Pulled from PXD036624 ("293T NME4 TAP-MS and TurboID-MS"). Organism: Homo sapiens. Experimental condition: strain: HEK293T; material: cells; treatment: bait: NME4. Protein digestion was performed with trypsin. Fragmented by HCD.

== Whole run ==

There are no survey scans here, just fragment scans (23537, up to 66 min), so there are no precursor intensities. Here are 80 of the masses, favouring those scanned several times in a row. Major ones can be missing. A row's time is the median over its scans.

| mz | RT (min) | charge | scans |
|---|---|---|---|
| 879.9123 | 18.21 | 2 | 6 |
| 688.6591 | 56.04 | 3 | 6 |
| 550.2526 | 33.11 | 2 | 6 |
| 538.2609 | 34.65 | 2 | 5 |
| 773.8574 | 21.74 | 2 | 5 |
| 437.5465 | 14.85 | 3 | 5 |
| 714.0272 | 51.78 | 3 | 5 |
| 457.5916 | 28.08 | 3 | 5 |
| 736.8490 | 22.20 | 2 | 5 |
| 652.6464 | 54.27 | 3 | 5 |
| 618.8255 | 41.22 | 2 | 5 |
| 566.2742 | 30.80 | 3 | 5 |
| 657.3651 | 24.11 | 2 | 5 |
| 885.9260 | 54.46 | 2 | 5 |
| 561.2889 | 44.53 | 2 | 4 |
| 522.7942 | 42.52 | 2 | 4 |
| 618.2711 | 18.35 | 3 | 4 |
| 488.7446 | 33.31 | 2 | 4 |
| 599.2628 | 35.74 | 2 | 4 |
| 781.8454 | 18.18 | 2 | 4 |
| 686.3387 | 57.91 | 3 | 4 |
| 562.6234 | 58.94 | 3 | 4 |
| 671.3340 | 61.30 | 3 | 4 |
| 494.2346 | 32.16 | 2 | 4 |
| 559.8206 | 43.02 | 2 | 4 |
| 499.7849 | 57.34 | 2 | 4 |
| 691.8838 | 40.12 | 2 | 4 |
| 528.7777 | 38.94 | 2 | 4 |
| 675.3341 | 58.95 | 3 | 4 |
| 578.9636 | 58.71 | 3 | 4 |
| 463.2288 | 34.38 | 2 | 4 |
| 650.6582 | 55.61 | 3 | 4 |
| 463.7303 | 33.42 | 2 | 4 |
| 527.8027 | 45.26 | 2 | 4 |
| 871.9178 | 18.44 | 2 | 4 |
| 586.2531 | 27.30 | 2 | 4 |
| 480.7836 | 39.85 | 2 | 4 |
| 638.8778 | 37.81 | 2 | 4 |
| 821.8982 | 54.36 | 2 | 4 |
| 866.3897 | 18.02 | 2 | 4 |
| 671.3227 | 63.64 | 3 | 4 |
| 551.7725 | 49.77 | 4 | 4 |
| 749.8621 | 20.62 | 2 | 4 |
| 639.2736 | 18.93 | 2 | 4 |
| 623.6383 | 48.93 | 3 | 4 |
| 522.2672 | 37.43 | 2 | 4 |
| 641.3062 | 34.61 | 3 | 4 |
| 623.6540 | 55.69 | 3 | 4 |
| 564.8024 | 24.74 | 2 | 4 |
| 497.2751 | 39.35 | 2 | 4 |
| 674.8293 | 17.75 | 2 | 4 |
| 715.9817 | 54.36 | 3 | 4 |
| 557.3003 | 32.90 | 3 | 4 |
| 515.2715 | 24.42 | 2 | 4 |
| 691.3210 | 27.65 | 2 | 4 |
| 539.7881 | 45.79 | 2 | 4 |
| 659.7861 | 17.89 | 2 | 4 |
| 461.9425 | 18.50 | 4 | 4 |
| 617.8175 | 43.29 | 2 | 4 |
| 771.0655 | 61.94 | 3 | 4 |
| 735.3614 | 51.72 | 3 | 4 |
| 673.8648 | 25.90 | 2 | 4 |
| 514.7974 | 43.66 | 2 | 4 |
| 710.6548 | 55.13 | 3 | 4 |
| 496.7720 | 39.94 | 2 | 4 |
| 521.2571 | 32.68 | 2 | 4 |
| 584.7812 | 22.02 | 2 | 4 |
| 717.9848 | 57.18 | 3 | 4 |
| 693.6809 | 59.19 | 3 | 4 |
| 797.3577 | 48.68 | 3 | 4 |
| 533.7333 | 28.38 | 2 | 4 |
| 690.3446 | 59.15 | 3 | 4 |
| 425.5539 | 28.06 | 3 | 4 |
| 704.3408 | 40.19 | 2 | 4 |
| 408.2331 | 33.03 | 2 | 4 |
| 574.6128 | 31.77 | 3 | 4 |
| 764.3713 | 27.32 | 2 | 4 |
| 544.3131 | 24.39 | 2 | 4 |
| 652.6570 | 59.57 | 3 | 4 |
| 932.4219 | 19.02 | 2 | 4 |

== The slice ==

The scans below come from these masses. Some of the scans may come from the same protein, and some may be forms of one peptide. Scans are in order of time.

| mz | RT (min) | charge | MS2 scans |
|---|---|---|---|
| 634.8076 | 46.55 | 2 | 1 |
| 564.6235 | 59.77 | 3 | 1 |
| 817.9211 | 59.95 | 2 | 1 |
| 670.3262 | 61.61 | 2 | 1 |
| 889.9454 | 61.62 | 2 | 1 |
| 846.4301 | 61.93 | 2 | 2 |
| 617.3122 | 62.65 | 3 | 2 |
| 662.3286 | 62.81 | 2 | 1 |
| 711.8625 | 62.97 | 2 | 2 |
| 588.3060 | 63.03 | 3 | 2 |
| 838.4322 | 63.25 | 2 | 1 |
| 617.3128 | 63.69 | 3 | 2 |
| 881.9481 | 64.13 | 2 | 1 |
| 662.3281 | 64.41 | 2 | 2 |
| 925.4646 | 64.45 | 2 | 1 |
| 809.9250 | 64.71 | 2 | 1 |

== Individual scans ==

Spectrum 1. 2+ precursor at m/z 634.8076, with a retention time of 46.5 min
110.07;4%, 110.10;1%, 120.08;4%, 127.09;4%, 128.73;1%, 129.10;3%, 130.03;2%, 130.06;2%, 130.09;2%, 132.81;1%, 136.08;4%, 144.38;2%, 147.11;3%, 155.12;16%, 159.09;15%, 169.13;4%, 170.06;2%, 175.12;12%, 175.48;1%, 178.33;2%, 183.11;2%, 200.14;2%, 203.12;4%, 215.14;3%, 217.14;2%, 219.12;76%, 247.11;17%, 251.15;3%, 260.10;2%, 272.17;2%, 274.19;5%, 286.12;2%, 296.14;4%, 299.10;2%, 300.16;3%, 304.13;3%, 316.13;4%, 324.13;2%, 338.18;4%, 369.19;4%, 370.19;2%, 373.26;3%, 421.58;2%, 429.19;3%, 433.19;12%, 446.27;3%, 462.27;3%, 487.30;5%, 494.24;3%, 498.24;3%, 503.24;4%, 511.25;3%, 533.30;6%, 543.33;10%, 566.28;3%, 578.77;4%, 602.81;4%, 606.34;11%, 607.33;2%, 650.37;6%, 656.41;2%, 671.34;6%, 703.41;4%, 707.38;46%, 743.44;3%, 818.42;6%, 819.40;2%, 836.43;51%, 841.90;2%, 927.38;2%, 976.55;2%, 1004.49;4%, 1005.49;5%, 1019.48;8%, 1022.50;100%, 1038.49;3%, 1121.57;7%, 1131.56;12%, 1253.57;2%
Peptide call: M[+15.9949]VWEGYNVVR
Assignment confidence: 0.99
Ion assignments: 1022.50 y8; 219.12 a2; 836.43 y7; 707.38 y6; 247.11 b2; 159.09 imm. W; 433.19 b3; 175.12 y1; 1121.57 y9; 650.37 y5; 487.30 y4; 274.19 y2; 602.81 precursor-CH4SO 2+; 503.24 y8-NH3 2+; 369.19 b3-CH4SO; 136.08 imm. Y; 1004.49 y8-H2O; 316.13 internal WE; 373.26 y3; 498.24 b4-CH4SO; 819.40 y7-NH3; 183.11 b2-CH4SO

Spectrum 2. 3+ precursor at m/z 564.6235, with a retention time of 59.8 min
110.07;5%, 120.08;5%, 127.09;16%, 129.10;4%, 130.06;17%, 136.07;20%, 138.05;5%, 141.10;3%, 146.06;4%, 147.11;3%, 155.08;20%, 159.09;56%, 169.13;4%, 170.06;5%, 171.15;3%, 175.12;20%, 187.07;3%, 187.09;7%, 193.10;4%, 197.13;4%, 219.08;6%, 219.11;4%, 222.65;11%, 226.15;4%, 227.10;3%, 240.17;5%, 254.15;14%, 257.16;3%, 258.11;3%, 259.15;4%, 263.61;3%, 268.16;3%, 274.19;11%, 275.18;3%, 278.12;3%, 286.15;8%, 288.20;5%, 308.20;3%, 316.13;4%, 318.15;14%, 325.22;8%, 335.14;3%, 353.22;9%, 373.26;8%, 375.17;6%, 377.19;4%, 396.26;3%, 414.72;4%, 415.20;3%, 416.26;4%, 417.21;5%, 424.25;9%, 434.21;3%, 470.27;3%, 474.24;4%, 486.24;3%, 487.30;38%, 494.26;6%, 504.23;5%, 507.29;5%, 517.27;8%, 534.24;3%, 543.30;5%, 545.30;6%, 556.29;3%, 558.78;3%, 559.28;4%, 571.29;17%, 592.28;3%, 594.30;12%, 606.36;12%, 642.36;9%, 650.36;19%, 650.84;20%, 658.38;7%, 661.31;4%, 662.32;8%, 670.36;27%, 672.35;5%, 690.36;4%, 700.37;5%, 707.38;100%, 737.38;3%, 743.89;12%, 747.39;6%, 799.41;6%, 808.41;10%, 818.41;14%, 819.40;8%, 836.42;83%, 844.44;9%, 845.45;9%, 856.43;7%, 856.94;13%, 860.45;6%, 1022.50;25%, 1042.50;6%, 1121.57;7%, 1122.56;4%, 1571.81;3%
Compared with scan 1, this peptide measures about 423.25 Da heavier. Shared peaks include that scan's y2, y3, y4, y5, y6, y7, y8 and y9. Moved by the same mass: that scan's b2 to 670.36 (b7 here), b3 to 856.43 (b8 here).
Peptide call: GPVVAM[+15.9949]VWEGYNVVR
Assignment confidence: 0.99
Ion assignments: 707.38 y6; 836.42 y7; 159.09 imm. W; 487.30 y4; 670.36 b7; 1022.50 y8; 136.07 imm. Y; 155.08 b2; 175.12 y1; 650.36 y5; 571.29 b6; 127.09 a2; 318.15 internal VAM[+15.9949]; 254.15 b3; 818.41 y7-H2O; 606.36 b7-CH4SO; 274.19 y2; 353.22 b4; 424.25 b5; 373.26 y3; 286.15 internal VW; 819.40 y7-NH3; 325.22 a4; 856.43 b8; 1121.57 y9; 219.08 internal AM[+15.9949]; 1042.50 b10; 507.29 b6-CH4SO; 504.23 internal AM[+15.9949]VW; 690.36 y6-NH3; 226.15 a3; 197.13 internal PV; 169.13 internal PV-CO; 316.13 internal WE; 470.27 y4-NH3; 187.07 internal EG; 335.14 internal GYN; 396.26 a5; 257.16 y2-NH3

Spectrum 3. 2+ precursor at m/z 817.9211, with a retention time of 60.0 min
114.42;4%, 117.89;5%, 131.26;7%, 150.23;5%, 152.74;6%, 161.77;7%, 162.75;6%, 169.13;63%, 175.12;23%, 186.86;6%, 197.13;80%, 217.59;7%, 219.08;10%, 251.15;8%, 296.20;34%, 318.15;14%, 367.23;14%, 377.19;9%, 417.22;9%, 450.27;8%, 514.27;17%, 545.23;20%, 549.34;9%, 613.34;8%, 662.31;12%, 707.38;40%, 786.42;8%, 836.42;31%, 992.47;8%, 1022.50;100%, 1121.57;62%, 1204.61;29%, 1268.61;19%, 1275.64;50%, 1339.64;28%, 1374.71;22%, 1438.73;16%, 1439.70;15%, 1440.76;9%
Relative to scan 2, the neutral mass is about 57.02 Da lighter. The peaks in common include scan 2's y1, y6, y7, y8 and y9. Shifted by that mass: scan 2's b3 to 197.13 (b2 here), b4 to 296.20 (b3 here), b5 to 367.23 (b4 here), b6 to 514.27 (b5 here), b7 to 613.34 (b6 here).
Peptide call: PVVAM[+15.9949]VWEGYNVVR
Assignment confidence: 0.99
Ion assignments: 1022.50 y8; 197.13 b2; 169.13 a2; 1121.57 y9; 1275.64 y11-CH4SO; 707.38 y6; 296.20 b3; 836.42 y7; 1204.61 y10-CH4SO; 1339.64 y11; 175.12 y1; 1374.71 y12-CH4SO; 1268.61 y10; 514.27 b5; 1438.73 y12; 318.15 internal VAM[+15.9949]; 367.23 b4; 219.08 internal AM[+15.9949]; 549.34 b6-CH4SO; 417.22 internal VVAM[+15.9949]; 450.27 b5-CH4SO; 613.34 b6

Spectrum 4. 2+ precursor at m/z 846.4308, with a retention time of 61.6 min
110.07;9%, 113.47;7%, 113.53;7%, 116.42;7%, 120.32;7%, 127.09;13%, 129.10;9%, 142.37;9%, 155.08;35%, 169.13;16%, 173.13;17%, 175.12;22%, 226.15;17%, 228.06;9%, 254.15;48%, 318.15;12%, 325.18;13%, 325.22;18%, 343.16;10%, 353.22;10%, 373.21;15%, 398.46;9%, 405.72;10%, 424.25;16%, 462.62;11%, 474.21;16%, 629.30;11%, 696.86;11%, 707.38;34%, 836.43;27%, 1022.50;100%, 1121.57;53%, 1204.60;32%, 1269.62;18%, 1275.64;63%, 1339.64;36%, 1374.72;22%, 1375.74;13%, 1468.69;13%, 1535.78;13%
The same neutral mass as scan 2, at another charge, but 2 min later. The peaks in common include scan 2's b3, b4, b5, y1, y6, y7, y8 and y9.
Peptide call: GPVVAM[+15.9949]VWEGYNVVR
Assignment confidence: 0.99
Ion assignments: 1022.50 y8; 1275.64 y11-CH4SO; 1121.57 y9; 254.15 b3; 1339.64 y11; 155.08 b2; 707.38 y6; 1204.60 y10-CH4SO; 836.43 y7; 175.12 y1; 1374.72 y12-CH4SO; 325.22 a4; 226.15 a3; 424.25 b5; 127.09 a2; 318.15 internal VAM[+15.9949]; 353.22 b4

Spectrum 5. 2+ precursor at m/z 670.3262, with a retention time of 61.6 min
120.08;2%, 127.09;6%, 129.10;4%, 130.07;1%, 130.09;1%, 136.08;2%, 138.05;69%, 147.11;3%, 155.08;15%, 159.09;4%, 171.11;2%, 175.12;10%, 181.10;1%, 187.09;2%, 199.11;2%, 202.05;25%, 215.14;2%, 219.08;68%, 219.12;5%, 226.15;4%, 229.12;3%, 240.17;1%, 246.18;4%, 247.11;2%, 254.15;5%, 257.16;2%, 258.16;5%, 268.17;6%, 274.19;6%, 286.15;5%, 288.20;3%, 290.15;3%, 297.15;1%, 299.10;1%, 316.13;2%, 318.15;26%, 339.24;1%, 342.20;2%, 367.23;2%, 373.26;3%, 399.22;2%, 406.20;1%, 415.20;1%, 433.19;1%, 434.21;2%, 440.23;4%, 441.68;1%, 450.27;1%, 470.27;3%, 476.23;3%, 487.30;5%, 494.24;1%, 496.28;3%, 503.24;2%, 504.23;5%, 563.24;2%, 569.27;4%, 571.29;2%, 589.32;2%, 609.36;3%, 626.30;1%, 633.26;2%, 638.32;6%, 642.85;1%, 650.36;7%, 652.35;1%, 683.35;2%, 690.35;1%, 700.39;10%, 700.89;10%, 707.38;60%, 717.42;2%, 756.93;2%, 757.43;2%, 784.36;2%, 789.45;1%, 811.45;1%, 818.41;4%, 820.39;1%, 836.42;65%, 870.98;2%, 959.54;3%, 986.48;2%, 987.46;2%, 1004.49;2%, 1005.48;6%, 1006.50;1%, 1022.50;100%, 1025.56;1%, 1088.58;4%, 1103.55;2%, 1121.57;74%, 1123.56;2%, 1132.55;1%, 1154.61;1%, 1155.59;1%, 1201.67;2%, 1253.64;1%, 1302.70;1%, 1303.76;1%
Compared with scan 1, the neutral mass is about 71.04 Da heavier. Shared peaks include that scan's y2, y3, y4, y5, y6, y7, y8 and y9. Shifted by that mass: that scan's b2 to 318.15 (b3 here), b3 to 504.23 (b4 here).
Peptide call: AM[+15.9949]VWEGYNVVR
Assignment confidence: 0.99
Ion assignments: 1022.50 y8; 1121.57 y9; 219.08 b2; 836.42 y7; 707.38 y6; 318.15 b3; 155.08 b2-CH4SO; 175.12 y1; 650.36 y5; 638.32 precursor-CH4SO 2+; 1005.48 y8-NH3; 274.19 y2; 286.15 internal VW; 254.15 b3-CH4SO; 487.30 y4; 504.23 b4; 258.16 internal VW-CO; 219.12 internal M[+15.9949]V-CO; 159.09 imm. W; 440.23 b4-CH4SO; 818.41 y7-H2O; 569.27 b5-CH4SO; 373.26 y3; 476.23 a4; 290.15 a3; 470.27 y4-NH3; 257.16 y2-NH3; 633.26 b5; 1004.49 y8-H2O; 247.11 internal M[+15.9949]V; 136.08 imm. Y; 316.13 internal WE; 503.24 y8-NH3 2+; 434.21 internal GYNV; 626.30 y10-NH3 2+; 690.35 y6-NH3; 433.19 internal M[+15.9949]VW; 415.20 internal VWE

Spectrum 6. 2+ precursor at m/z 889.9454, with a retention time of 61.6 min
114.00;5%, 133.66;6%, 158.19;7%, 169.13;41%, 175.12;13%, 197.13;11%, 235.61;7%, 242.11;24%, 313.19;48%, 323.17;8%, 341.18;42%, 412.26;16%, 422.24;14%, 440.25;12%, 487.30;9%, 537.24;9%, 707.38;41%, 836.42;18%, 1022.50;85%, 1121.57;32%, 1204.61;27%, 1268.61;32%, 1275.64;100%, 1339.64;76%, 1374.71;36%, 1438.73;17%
Compared with scan 2, the neutral mass is about 87.03 Da heavier. Recurring here: that scan's y1, y4, y6, y7, y8 and y9. Moved by the same mass: scan 2's b2 to 242.11 (b3 here), b3 to 341.18 (b4 here), b4 to 440.25 (b5 here).
Peptide call: SGPVVAM[+15.9949]VWEGYNVVR
Assignment confidence: 0.99
Ion assignments: 1275.64 y11-CH4SO; 1022.50 y8; 1339.64 y11; 313.19 a4; 341.18 b4; 169.13 internal PV-CO; 707.38 y6; 1374.71 y12-CH4SO; 1121.57 y9; 1268.61 y10; 1204.61 y10-CH4SO; 242.11 b3; 836.42 y7; 1438.73 y12; 412.26 a5; 422.24 b5-H2O; 175.12 y1; 440.25 b5; 197.13 internal PV; 487.30 y4; 323.17 b4-H2O

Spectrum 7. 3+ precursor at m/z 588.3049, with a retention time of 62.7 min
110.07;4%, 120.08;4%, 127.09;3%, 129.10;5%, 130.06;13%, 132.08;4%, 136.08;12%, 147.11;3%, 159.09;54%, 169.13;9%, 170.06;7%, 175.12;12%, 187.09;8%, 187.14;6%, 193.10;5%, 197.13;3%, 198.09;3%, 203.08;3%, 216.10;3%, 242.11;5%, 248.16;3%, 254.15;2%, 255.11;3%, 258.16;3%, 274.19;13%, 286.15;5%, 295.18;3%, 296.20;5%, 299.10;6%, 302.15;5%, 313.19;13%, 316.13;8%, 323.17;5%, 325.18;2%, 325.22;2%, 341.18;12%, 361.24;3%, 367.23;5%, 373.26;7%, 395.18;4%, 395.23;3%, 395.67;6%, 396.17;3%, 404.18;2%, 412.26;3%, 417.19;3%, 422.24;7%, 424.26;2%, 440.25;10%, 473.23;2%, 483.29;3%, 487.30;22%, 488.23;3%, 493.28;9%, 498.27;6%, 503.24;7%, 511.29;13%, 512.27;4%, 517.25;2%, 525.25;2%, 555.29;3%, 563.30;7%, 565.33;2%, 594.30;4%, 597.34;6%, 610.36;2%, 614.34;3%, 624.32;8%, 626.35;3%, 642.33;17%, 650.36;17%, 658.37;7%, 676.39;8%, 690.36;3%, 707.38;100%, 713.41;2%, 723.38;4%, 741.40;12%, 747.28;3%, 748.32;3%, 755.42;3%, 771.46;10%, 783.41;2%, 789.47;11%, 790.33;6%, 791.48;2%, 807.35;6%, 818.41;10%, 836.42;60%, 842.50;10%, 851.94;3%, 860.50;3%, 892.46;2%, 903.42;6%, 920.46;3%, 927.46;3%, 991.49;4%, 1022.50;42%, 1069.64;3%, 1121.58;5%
Compared with scan 6, this peptide measures about 15.98 Da lighter. Shared peaks include that scan's b4, b5, y1, y4, y6, y7, y8 and y9.
Peptide call: SGPVVAMVWEGYNVVR
Assignment confidence: 0.90
Ion assignments: 707.38 y6; 836.42 y7; 159.09 imm. W; 1022.50 y8; 487.30 y4; 650.36 y5; 642.33 b7; 511.29 b6; 313.19 a4; 274.19 y2; 741.40 b8; 136.08 imm. Y; 341.18 b4; 175.12 y1; 440.25 b5; 818.41 y7-H2O; 493.28 b6-H2O; 169.13 internal PV-CO; 316.13 internal WE; 624.32 b7-H2O; 503.24 y8-NH3 2+; 373.26 y3; 422.24 b5-H2O; 498.27 internal PVVAM; 296.20 internal PVV; 367.23 internal PVVA; 302.15 internal VAM; 286.15 internal VW; 242.11 b3; 1121.58 y9; 323.17 b4-H2O; 723.38 b8-H2O; 412.26 a5; 258.16 internal VW-CO; 483.29 a6; 614.34 a7; 197.13 internal PV; 203.08 internal AM; 417.19 internal MVW; 690.36 y6-NH3; 254.15 internal GPV

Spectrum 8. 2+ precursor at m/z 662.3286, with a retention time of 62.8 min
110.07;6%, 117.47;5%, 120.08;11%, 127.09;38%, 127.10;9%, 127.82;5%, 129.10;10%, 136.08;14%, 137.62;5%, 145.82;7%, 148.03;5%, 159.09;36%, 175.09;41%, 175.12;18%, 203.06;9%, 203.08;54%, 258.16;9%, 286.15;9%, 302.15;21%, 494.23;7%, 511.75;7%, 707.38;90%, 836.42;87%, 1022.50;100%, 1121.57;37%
Compared with scan 5, the neutral mass is about 16.00 Da lighter. The peaks in common include scan 5's y1, y6, y7, y8 and y9. Moved by the same mass: scan 5's b2 to 203.08, b3 to 302.15.
Peptide call: AMVWEGYNVVR
Assignment confidence: 0.99
Ion assignments: 1022.50 y8; 707.38 y6; 836.42 y7; 203.08 b2; 175.09 a2; 1121.57 y9; 159.09 imm. W; 302.15 b3; 175.12 y1; 136.08 imm. Y; 286.15 internal VW; 258.16 internal VW-CO; 511.75 y8 2+

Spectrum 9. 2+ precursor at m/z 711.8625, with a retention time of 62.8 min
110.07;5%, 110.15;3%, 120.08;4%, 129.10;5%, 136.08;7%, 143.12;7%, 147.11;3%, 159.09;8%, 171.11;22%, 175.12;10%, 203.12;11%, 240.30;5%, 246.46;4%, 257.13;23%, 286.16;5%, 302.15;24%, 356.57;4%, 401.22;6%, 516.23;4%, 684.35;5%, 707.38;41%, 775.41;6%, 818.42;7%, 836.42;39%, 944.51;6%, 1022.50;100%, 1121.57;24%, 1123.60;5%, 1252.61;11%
Relative to scan 8, this peptide measures about 99.07 Da heavier. The peaks in common include that scan's y1, y6, y7, y8 and y9. Moved by the same mass: scan 8's b2 to 302.15 (b3 here), b3 to 401.22 (b4 here).
Peptide call: VAMVWEGYNVVR
Assignment confidence: 0.99
Ion assignments: 1022.50 y8; 707.38 y6; 836.42 y7; 1121.57 y9; 302.15 b3; 171.11 b2; 1252.61 y10; 175.12 y1; 159.09 imm. W; 143.12 a2; 136.08 imm. Y; 818.42 y7-H2O; 401.22 b4; 286.16 internal VW

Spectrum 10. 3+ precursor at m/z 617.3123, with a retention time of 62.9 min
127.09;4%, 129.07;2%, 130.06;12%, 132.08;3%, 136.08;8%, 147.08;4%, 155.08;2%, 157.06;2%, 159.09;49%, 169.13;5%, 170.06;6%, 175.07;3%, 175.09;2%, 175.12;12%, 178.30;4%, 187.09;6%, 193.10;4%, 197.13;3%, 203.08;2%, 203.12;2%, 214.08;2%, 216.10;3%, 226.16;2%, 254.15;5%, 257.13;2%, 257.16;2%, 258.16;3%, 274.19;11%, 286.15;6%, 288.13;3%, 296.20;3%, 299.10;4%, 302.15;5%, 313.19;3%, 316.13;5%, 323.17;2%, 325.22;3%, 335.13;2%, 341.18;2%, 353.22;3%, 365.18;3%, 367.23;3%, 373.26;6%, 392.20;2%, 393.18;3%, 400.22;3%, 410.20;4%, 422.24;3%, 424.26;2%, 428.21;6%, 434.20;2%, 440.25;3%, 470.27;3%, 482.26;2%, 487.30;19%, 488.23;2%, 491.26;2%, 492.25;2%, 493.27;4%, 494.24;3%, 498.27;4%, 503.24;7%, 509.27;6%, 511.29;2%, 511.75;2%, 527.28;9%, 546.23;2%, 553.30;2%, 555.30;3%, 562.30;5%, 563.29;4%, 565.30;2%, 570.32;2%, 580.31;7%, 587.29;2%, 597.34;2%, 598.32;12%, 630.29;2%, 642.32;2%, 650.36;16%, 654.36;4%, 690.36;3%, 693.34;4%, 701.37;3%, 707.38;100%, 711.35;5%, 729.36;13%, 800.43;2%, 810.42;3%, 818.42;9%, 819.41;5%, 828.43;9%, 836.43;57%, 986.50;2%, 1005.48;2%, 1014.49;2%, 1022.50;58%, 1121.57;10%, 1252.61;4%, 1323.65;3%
Compared with scan 7, the neutral mass is about 87.02 Da heavier. The peaks in common include scan 7's y2, y3, y4, y5, y6, y7, y8 and y9. Shifted by that mass: that scan's b4 to 428.21 (b5 here), b5 to 527.28 (b6 here), b6 to 598.32 (b7 here), b7 to 729.36 (b8 here), b8 to 828.43 (b9 here).
Peptide call: SSGPVVAMVWEGYNVVR
Assignment confidence: 0.99
Ion assignments: 707.38 y6; 1022.50 y8; 836.43 y7; 159.09 imm. W; 487.30 y4; 650.36 y5; 729.36 b8; 175.12 y1; 598.32 b7; 274.19 y2; 1121.57 y9; 527.28 b6; 828.43 b9; 818.42 y7-H2O; 136.08 imm. Y; 503.24 y8-NH3 2+; 580.31 b7-H2O; 428.21 b5; 373.26 y3; 509.27 b6-H2O; 286.15 internal VW; 316.13 internal WE; 169.13 internal PV-CO; 711.35 b8-H2O; 254.15 internal GPV; 302.15 internal VAM; 1252.61 y10; 410.20 b5-H2O; 127.09 internal GP-CO; 498.27 internal PVVAM; 147.08 a2; 296.20 internal PVV; 367.23 internal PVVA; 470.27 y4-NH3; 288.13 internal WE-CO; 690.36 y6-NH3; 1323.65 y11; 701.37 a8; 175.07 b2; 353.22 internal GPVV; 810.42 b9-H2O; 197.13 internal PV; 258.16 internal VW-CO; 313.19 internal NVV; 400.22 a5; 335.13 internal GYN; 203.08 internal AM; 214.08 b3-H2O; 155.08 internal GP; 257.16 y2-NH3; 434.20 internal GYNV; 157.06 b2-H2O; 597.34 internal PVVAMV; 570.32 a7; 175.09 internal AM-CO; 341.18 internal SGPV; 1005.48 y8-NH3; 800.43 a9; 488.23 internal AMVW; 511.75 y8 2+

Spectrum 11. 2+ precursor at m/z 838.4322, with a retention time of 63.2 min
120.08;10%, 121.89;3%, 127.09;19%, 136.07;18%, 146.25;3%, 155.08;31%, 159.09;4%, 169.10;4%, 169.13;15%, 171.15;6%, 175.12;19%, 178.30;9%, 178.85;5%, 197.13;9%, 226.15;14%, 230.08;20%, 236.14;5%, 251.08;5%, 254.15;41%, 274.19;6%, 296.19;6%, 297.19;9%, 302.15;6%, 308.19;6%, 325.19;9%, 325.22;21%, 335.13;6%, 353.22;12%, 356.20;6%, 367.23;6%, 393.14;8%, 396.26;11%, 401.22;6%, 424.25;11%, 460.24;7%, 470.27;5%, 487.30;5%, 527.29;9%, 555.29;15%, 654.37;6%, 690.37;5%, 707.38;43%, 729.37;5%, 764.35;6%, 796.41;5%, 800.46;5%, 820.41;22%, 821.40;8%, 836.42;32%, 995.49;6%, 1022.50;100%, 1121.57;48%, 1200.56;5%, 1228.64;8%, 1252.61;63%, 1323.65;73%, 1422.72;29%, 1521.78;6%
Compared with scan 4, this peptide measures about 16.00 Da lighter. Recurring here: that scan's b3, b4, b5, y1, y6, y7, y8 and y9. Shifted by that mass: scan 4's y11 to 1323.65.
Peptide call: GPVVAMVWEGYNVVR
Assignment confidence: 0.99
Ion assignments: 1022.50 y8; 1323.65 y11; 1252.61 y10; 1121.57 y9; 707.38 y6; 254.15 b3; 836.42 y7; 155.08 b2; 1422.72 y12; 325.22 a4; 175.12 y1; 127.09 a2; 136.07 imm. Y; 169.13 internal PV-CO; 555.29 b6; 226.15 a3; 353.22 b4; 396.26 a5; 424.25 b5; 197.13 internal PV; 654.37 b7; 401.22 internal VVAM; 335.13 internal GYN; 1521.78 y13; 274.19 y2; 302.15 internal VAM; 367.23 internal PVVA; 487.30 y4; 470.27 y4-NH3; 236.14 b3-H2O; 159.09 imm. W

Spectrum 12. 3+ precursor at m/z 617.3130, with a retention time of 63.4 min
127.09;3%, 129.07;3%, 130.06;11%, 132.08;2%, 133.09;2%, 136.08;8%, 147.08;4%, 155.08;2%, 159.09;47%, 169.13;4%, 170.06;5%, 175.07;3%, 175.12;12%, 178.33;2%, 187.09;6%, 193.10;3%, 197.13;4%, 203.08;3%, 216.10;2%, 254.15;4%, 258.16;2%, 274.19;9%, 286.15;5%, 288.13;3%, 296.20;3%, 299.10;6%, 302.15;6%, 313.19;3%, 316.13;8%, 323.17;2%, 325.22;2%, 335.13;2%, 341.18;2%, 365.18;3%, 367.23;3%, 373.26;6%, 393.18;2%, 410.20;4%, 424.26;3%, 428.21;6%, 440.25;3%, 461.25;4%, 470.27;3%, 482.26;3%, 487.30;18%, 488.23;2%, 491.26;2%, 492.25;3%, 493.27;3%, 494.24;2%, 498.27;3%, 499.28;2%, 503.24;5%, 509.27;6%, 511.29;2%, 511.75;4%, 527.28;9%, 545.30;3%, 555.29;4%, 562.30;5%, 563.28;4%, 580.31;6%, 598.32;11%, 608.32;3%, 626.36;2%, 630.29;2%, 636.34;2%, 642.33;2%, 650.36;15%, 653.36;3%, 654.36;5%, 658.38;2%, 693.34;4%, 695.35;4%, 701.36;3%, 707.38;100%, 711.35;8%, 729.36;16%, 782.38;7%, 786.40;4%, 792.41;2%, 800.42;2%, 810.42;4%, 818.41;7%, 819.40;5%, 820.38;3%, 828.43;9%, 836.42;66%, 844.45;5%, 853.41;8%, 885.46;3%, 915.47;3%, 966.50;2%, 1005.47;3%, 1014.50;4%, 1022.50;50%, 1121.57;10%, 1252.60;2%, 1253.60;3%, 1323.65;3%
The same precursor as scan 10. The peaks in common include scan 10's y5, y6, y7, y8, y8 2+, y9, y10 and y11.
Peptide call: SSGPVVAMVWEGYNVVR
Assignment confidence: 0.99
Ion assignments: 707.38 y6; 836.42 y7; 1022.50 y8; 159.09 imm. W; 487.30 y4; 729.36 b8; 650.36 y5; 175.12 y1; 598.32 b7; 1121.57 y9; 527.28 b6; 274.19 y2; 828.43 b9; 136.08 imm. Y; 711.35 b8-H2O; 316.13 internal WE; 818.41 y7-H2O; 373.26 y3; 580.31 b7-H2O; 302.15 internal VAM; 428.21 b5; 509.27 b6-H2O; 286.15 internal VW; 503.24 y8-NH3 2+; 819.40 y7-NH3; 511.75 y8 2+; 169.13 internal PV-CO; 254.15 internal GPV; 810.42 b9-H2O; 410.20 b5-H2O; 147.08 a2; 197.13 internal PV; 1014.50 b10; 1005.47 y8-NH3; 296.20 internal PVV; 498.27 internal PVVAM; 203.08 internal AM; 701.36 a8; 313.19 internal NVV; 367.23 internal PVVA; 175.07 b2; 127.09 internal GP-CO; 288.13 internal WE-CO; 470.27 y4-NH3; 1323.65 y11; 1253.60 y10 M+1; 488.23 internal AMVW; 335.13 internal GYN; 499.28 a6; 1252.60 y10; 258.16 internal VW-CO; 341.18 internal SGPV; 155.08 internal GP

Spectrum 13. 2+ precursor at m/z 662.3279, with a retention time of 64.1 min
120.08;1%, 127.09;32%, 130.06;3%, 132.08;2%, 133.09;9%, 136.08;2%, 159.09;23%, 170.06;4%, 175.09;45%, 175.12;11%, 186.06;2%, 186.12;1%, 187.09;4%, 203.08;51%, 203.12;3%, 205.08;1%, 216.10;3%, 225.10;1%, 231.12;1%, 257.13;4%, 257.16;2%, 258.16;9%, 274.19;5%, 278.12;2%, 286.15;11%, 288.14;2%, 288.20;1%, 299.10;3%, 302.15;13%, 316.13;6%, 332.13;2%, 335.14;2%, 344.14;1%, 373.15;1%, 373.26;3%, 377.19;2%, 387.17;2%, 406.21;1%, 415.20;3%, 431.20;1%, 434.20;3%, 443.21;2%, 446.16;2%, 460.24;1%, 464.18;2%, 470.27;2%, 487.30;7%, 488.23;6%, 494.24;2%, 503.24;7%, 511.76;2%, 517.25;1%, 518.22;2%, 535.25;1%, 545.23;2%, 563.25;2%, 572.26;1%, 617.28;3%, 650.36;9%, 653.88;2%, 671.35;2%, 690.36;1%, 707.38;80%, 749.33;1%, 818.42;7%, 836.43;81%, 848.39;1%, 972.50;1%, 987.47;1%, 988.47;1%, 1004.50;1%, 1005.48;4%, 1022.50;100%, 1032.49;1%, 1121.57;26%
The same precursor as scan 8. The peaks in common include scan 8's b2, b3, y1, y6, y7, y8, y8 2+ and y9.
Peptide call: AMVWEGYNVVR
Assignment confidence: 0.99
Ion assignments: 1022.50 y8; 836.43 y7; 707.38 y6; 203.08 b2; 175.09 a2; 1121.57 y9; 159.09 imm. W; 302.15 b3; 175.12 y1; 286.15 internal VW; 650.36 y5; 258.16 internal VW-CO; 818.42 y7-H2O; 487.30 y4; 503.24 y8-NH3 2+; 488.23 b4; 316.13 internal WE; 274.19 y2; 1005.48 y8-NH3; 373.26 y3; 203.12 internal MV-CO; 617.28 b5; 415.20 internal VWE; 434.20 internal GYNV; 511.76 y8 2+; 470.27 y4-NH3; 335.14 internal GYN; 288.14 internal WE-CO; 464.18 internal EGYN; 257.16 y2-NH3; 136.08 imm. Y; 460.24 a4; 1004.50 y8-H2O; 231.12 internal MV; 373.15 internal WEG; 690.36 y6-NH3

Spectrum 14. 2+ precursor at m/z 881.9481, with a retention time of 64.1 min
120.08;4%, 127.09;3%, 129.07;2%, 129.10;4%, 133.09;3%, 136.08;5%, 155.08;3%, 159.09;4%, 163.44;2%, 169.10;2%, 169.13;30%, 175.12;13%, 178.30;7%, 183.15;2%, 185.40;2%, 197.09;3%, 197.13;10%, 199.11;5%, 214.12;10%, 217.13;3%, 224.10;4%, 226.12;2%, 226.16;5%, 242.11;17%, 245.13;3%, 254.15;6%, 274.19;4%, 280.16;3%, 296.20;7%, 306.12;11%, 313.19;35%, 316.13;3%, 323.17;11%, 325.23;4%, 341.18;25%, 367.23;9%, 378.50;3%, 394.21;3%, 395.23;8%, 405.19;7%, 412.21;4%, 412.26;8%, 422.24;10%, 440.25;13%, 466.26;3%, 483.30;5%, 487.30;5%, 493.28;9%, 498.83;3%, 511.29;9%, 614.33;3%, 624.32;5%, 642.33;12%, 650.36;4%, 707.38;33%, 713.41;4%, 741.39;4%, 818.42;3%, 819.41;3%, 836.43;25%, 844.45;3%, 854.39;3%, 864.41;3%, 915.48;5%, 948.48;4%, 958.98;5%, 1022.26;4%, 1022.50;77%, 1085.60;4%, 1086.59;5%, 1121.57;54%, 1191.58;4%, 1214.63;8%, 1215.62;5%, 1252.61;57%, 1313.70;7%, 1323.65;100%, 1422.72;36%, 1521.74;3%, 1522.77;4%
Same neutral mass as scan 7, at another charge. Shared peaks include scan 7's y1, y2, y4, y5, y6, y7, y8 and y9.
Peptide call: SGPVVAMVWEGYNVVR
Assignment confidence: 0.99
Ion assignments: 1323.65 y11; 1022.50 y8; 1252.61 y10; 1121.57 y9; 1422.72 y12; 313.19 a4; 707.38 y6; 169.13 internal PV-CO; 836.43 y7; 341.18 b4; 242.11 b3; 175.12 y1; 440.25 b5; 642.33 b7; 323.17 b4-H2O; 197.13 internal PV; 422.24 b5-H2O; 214.12 a3; 511.29 b6; 367.23 internal PVVA; 493.28 b6-H2O; 412.26 a5; 296.20 internal PVV; 254.15 internal GPV; 487.30 y4; 483.30 a6; 136.08 imm. Y; 624.32 b7-H2O; 741.39 b8; 159.09 imm. W; 274.19 y2; 713.41 a8; 650.36 y5; 224.10 b3-H2O; 127.09 internal GP-CO; 614.33 a7; 316.13 internal WE; 155.08 internal GP

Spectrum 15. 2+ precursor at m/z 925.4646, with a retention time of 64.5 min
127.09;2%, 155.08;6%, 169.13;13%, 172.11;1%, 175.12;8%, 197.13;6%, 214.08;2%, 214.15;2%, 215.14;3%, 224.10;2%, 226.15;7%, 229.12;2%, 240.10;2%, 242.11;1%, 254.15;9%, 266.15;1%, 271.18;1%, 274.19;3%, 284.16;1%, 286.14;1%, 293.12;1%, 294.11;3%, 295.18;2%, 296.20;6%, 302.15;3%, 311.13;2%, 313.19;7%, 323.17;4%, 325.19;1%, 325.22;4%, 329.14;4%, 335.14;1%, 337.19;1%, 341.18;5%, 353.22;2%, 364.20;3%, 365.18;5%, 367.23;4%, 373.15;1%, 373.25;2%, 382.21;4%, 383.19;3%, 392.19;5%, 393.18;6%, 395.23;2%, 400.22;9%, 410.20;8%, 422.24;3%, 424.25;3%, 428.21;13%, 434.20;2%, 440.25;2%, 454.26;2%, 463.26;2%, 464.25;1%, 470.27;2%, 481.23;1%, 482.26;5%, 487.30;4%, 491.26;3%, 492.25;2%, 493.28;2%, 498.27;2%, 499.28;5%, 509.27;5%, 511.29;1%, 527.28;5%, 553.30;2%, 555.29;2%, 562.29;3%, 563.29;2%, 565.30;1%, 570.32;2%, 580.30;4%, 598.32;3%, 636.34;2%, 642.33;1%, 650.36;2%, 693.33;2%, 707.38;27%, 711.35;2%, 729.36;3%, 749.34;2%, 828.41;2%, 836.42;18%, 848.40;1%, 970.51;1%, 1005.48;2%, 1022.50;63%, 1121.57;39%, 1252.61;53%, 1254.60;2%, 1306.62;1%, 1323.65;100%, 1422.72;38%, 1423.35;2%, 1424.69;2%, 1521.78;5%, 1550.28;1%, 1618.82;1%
The same neutral mass as scan 10, in a different charge state, but 2 min later. Shared peaks include that scan's y4, y5, y6, y7, y8, y9, y10 and y11.
Peptide call: SSGPVVAMVWEGYNVVR
Assignment confidence: 0.99
Ion assignments: 1323.65 y11; 1022.50 y8; 1252.61 y10; 1121.57 y9; 1422.72 y12; 707.38 y6; 836.42 y7; 169.13 internal PV-CO; 428.21 b5; 254.15 internal GPV; 400.22 a5; 410.20 b5-H2O; 175.12 y1; 313.19 internal NVV; 197.13 internal PV; 155.08 internal GP; 296.20 internal PVV; 499.28 a6; 527.28 b6; 341.18 internal SGPV; 1521.78 y13; 509.27 b6-H2O; 329.14 b4; 487.30 y4; 580.30 b7-H2O; 367.23 internal PVVA; 729.36 b8; 598.32 b7; 302.15 internal VAM; 274.19 y2; 470.27 y4-NH3; 127.09 internal GP-CO; 311.13 b4-H2O; 570.32 a7; 214.08 b3-H2O; 650.36 y5; 1005.48 y8-NH3; 373.25 y3; 498.27 internal PVVAM; 224.10 internal SGP-H2O; 711.35 b8-H2O; 434.20 internal GYNV; 353.22 internal GPVV; 1306.62 y11-NH3; 373.15 internal WEG; 242.11 internal SGP; 335.14 internal GYN

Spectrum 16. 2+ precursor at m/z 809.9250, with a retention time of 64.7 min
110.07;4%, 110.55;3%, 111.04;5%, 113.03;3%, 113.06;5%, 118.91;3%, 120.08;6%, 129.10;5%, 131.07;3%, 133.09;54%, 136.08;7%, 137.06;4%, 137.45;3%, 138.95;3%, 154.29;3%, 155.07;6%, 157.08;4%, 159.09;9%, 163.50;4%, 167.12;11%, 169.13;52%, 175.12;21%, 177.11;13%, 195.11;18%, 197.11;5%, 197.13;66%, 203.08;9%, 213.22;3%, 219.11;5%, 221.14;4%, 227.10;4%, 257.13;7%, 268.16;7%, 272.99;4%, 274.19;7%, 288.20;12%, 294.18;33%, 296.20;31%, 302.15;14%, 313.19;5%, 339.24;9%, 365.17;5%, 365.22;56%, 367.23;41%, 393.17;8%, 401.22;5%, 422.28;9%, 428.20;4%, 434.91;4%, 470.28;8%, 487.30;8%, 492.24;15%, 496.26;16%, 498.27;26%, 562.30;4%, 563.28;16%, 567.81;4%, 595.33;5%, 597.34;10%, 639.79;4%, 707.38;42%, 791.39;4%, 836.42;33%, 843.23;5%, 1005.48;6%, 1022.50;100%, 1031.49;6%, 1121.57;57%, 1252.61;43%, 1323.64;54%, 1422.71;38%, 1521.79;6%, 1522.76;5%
Compared with scan 3, the neutral mass is about 15.99 Da lighter. The peaks in common include that scan's b2, b3, b4, y1, y6, y7, y8 and y9. Shifted by that mass: scan 3's b5 to 498.27, b6 to 597.34, y10 to 1252.61, y11 to 1323.64, y12 to 1422.71.
Peptide call: PVVAMVWEGYNVVR
Assignment confidence: 0.99
Ion assignments: 1022.50 y8; 197.13 b2; 1121.57 y9; 1323.64 y11; 169.13 a2; 1252.61 y10; 707.38 y6; 367.23 b4; 1422.71 y12; 836.42 y7; 296.20 b3; 498.27 b5; 175.12 y1; 302.15 internal VAM; 597.34 b6; 159.09 imm. W; 339.24 a4; 203.08 internal AM; 487.30 y4; 470.28 a5; 274.19 y2; 136.08 imm. Y; 1521.79 y13; 401.22 internal VVAM; 313.19 internal NVV

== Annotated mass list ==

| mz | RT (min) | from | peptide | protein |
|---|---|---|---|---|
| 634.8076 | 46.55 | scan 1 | M[+15.9949]VWEGYNVVR | NME4 |
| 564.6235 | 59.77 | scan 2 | GPVVAM[+15.9949]VWEGYNVVR | NME4 |
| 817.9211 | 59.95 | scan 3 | PVVAM[+15.9949]VWEGYNVVR | NME4 |
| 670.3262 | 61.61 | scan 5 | AM[+15.9949]VWEGYNVVR | NME4 |
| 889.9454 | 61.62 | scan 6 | SGPVVAM[+15.9949]VWEGYNVVR | NME4 |
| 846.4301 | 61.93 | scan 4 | GPVVAM[+15.9949]VWEGYNVVR | NME4 |
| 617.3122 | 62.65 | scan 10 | SSGPVVAMVWEGYNVVR | NME4 |
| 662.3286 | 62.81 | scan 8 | AMVWEGYNVVR | NME4 |
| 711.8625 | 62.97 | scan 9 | VAMVWEGYNVVR | NME4 |
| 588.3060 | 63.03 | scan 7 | SGPVVAMVWEGYNVVR | NME4 |
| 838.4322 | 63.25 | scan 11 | GPVVAMVWEGYNVVR | NME4 |
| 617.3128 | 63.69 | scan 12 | SSGPVVAMVWEGYNVVR | NME4 |
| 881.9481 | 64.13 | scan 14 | SGPVVAMVWEGYNVVR | NME4 |
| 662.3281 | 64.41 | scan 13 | AMVWEGYNVVR | NME4 |
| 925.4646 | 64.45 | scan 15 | SSGPVVAMVWEGYNVVR | NME4 |
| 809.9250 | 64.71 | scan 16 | PVVAMVWEGYNVVR | NME4 |

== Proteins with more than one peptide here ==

- Scans 1, 2, 3, 4, 5, 6, 7, 8, 9, 10, 11, 12, 13, 14, 15 and 16: 7 peptides of Nucleoside diphosphate kinase, mitochondrial (NME4, O00746). These scans cover residues 102-118 of its 187 residues.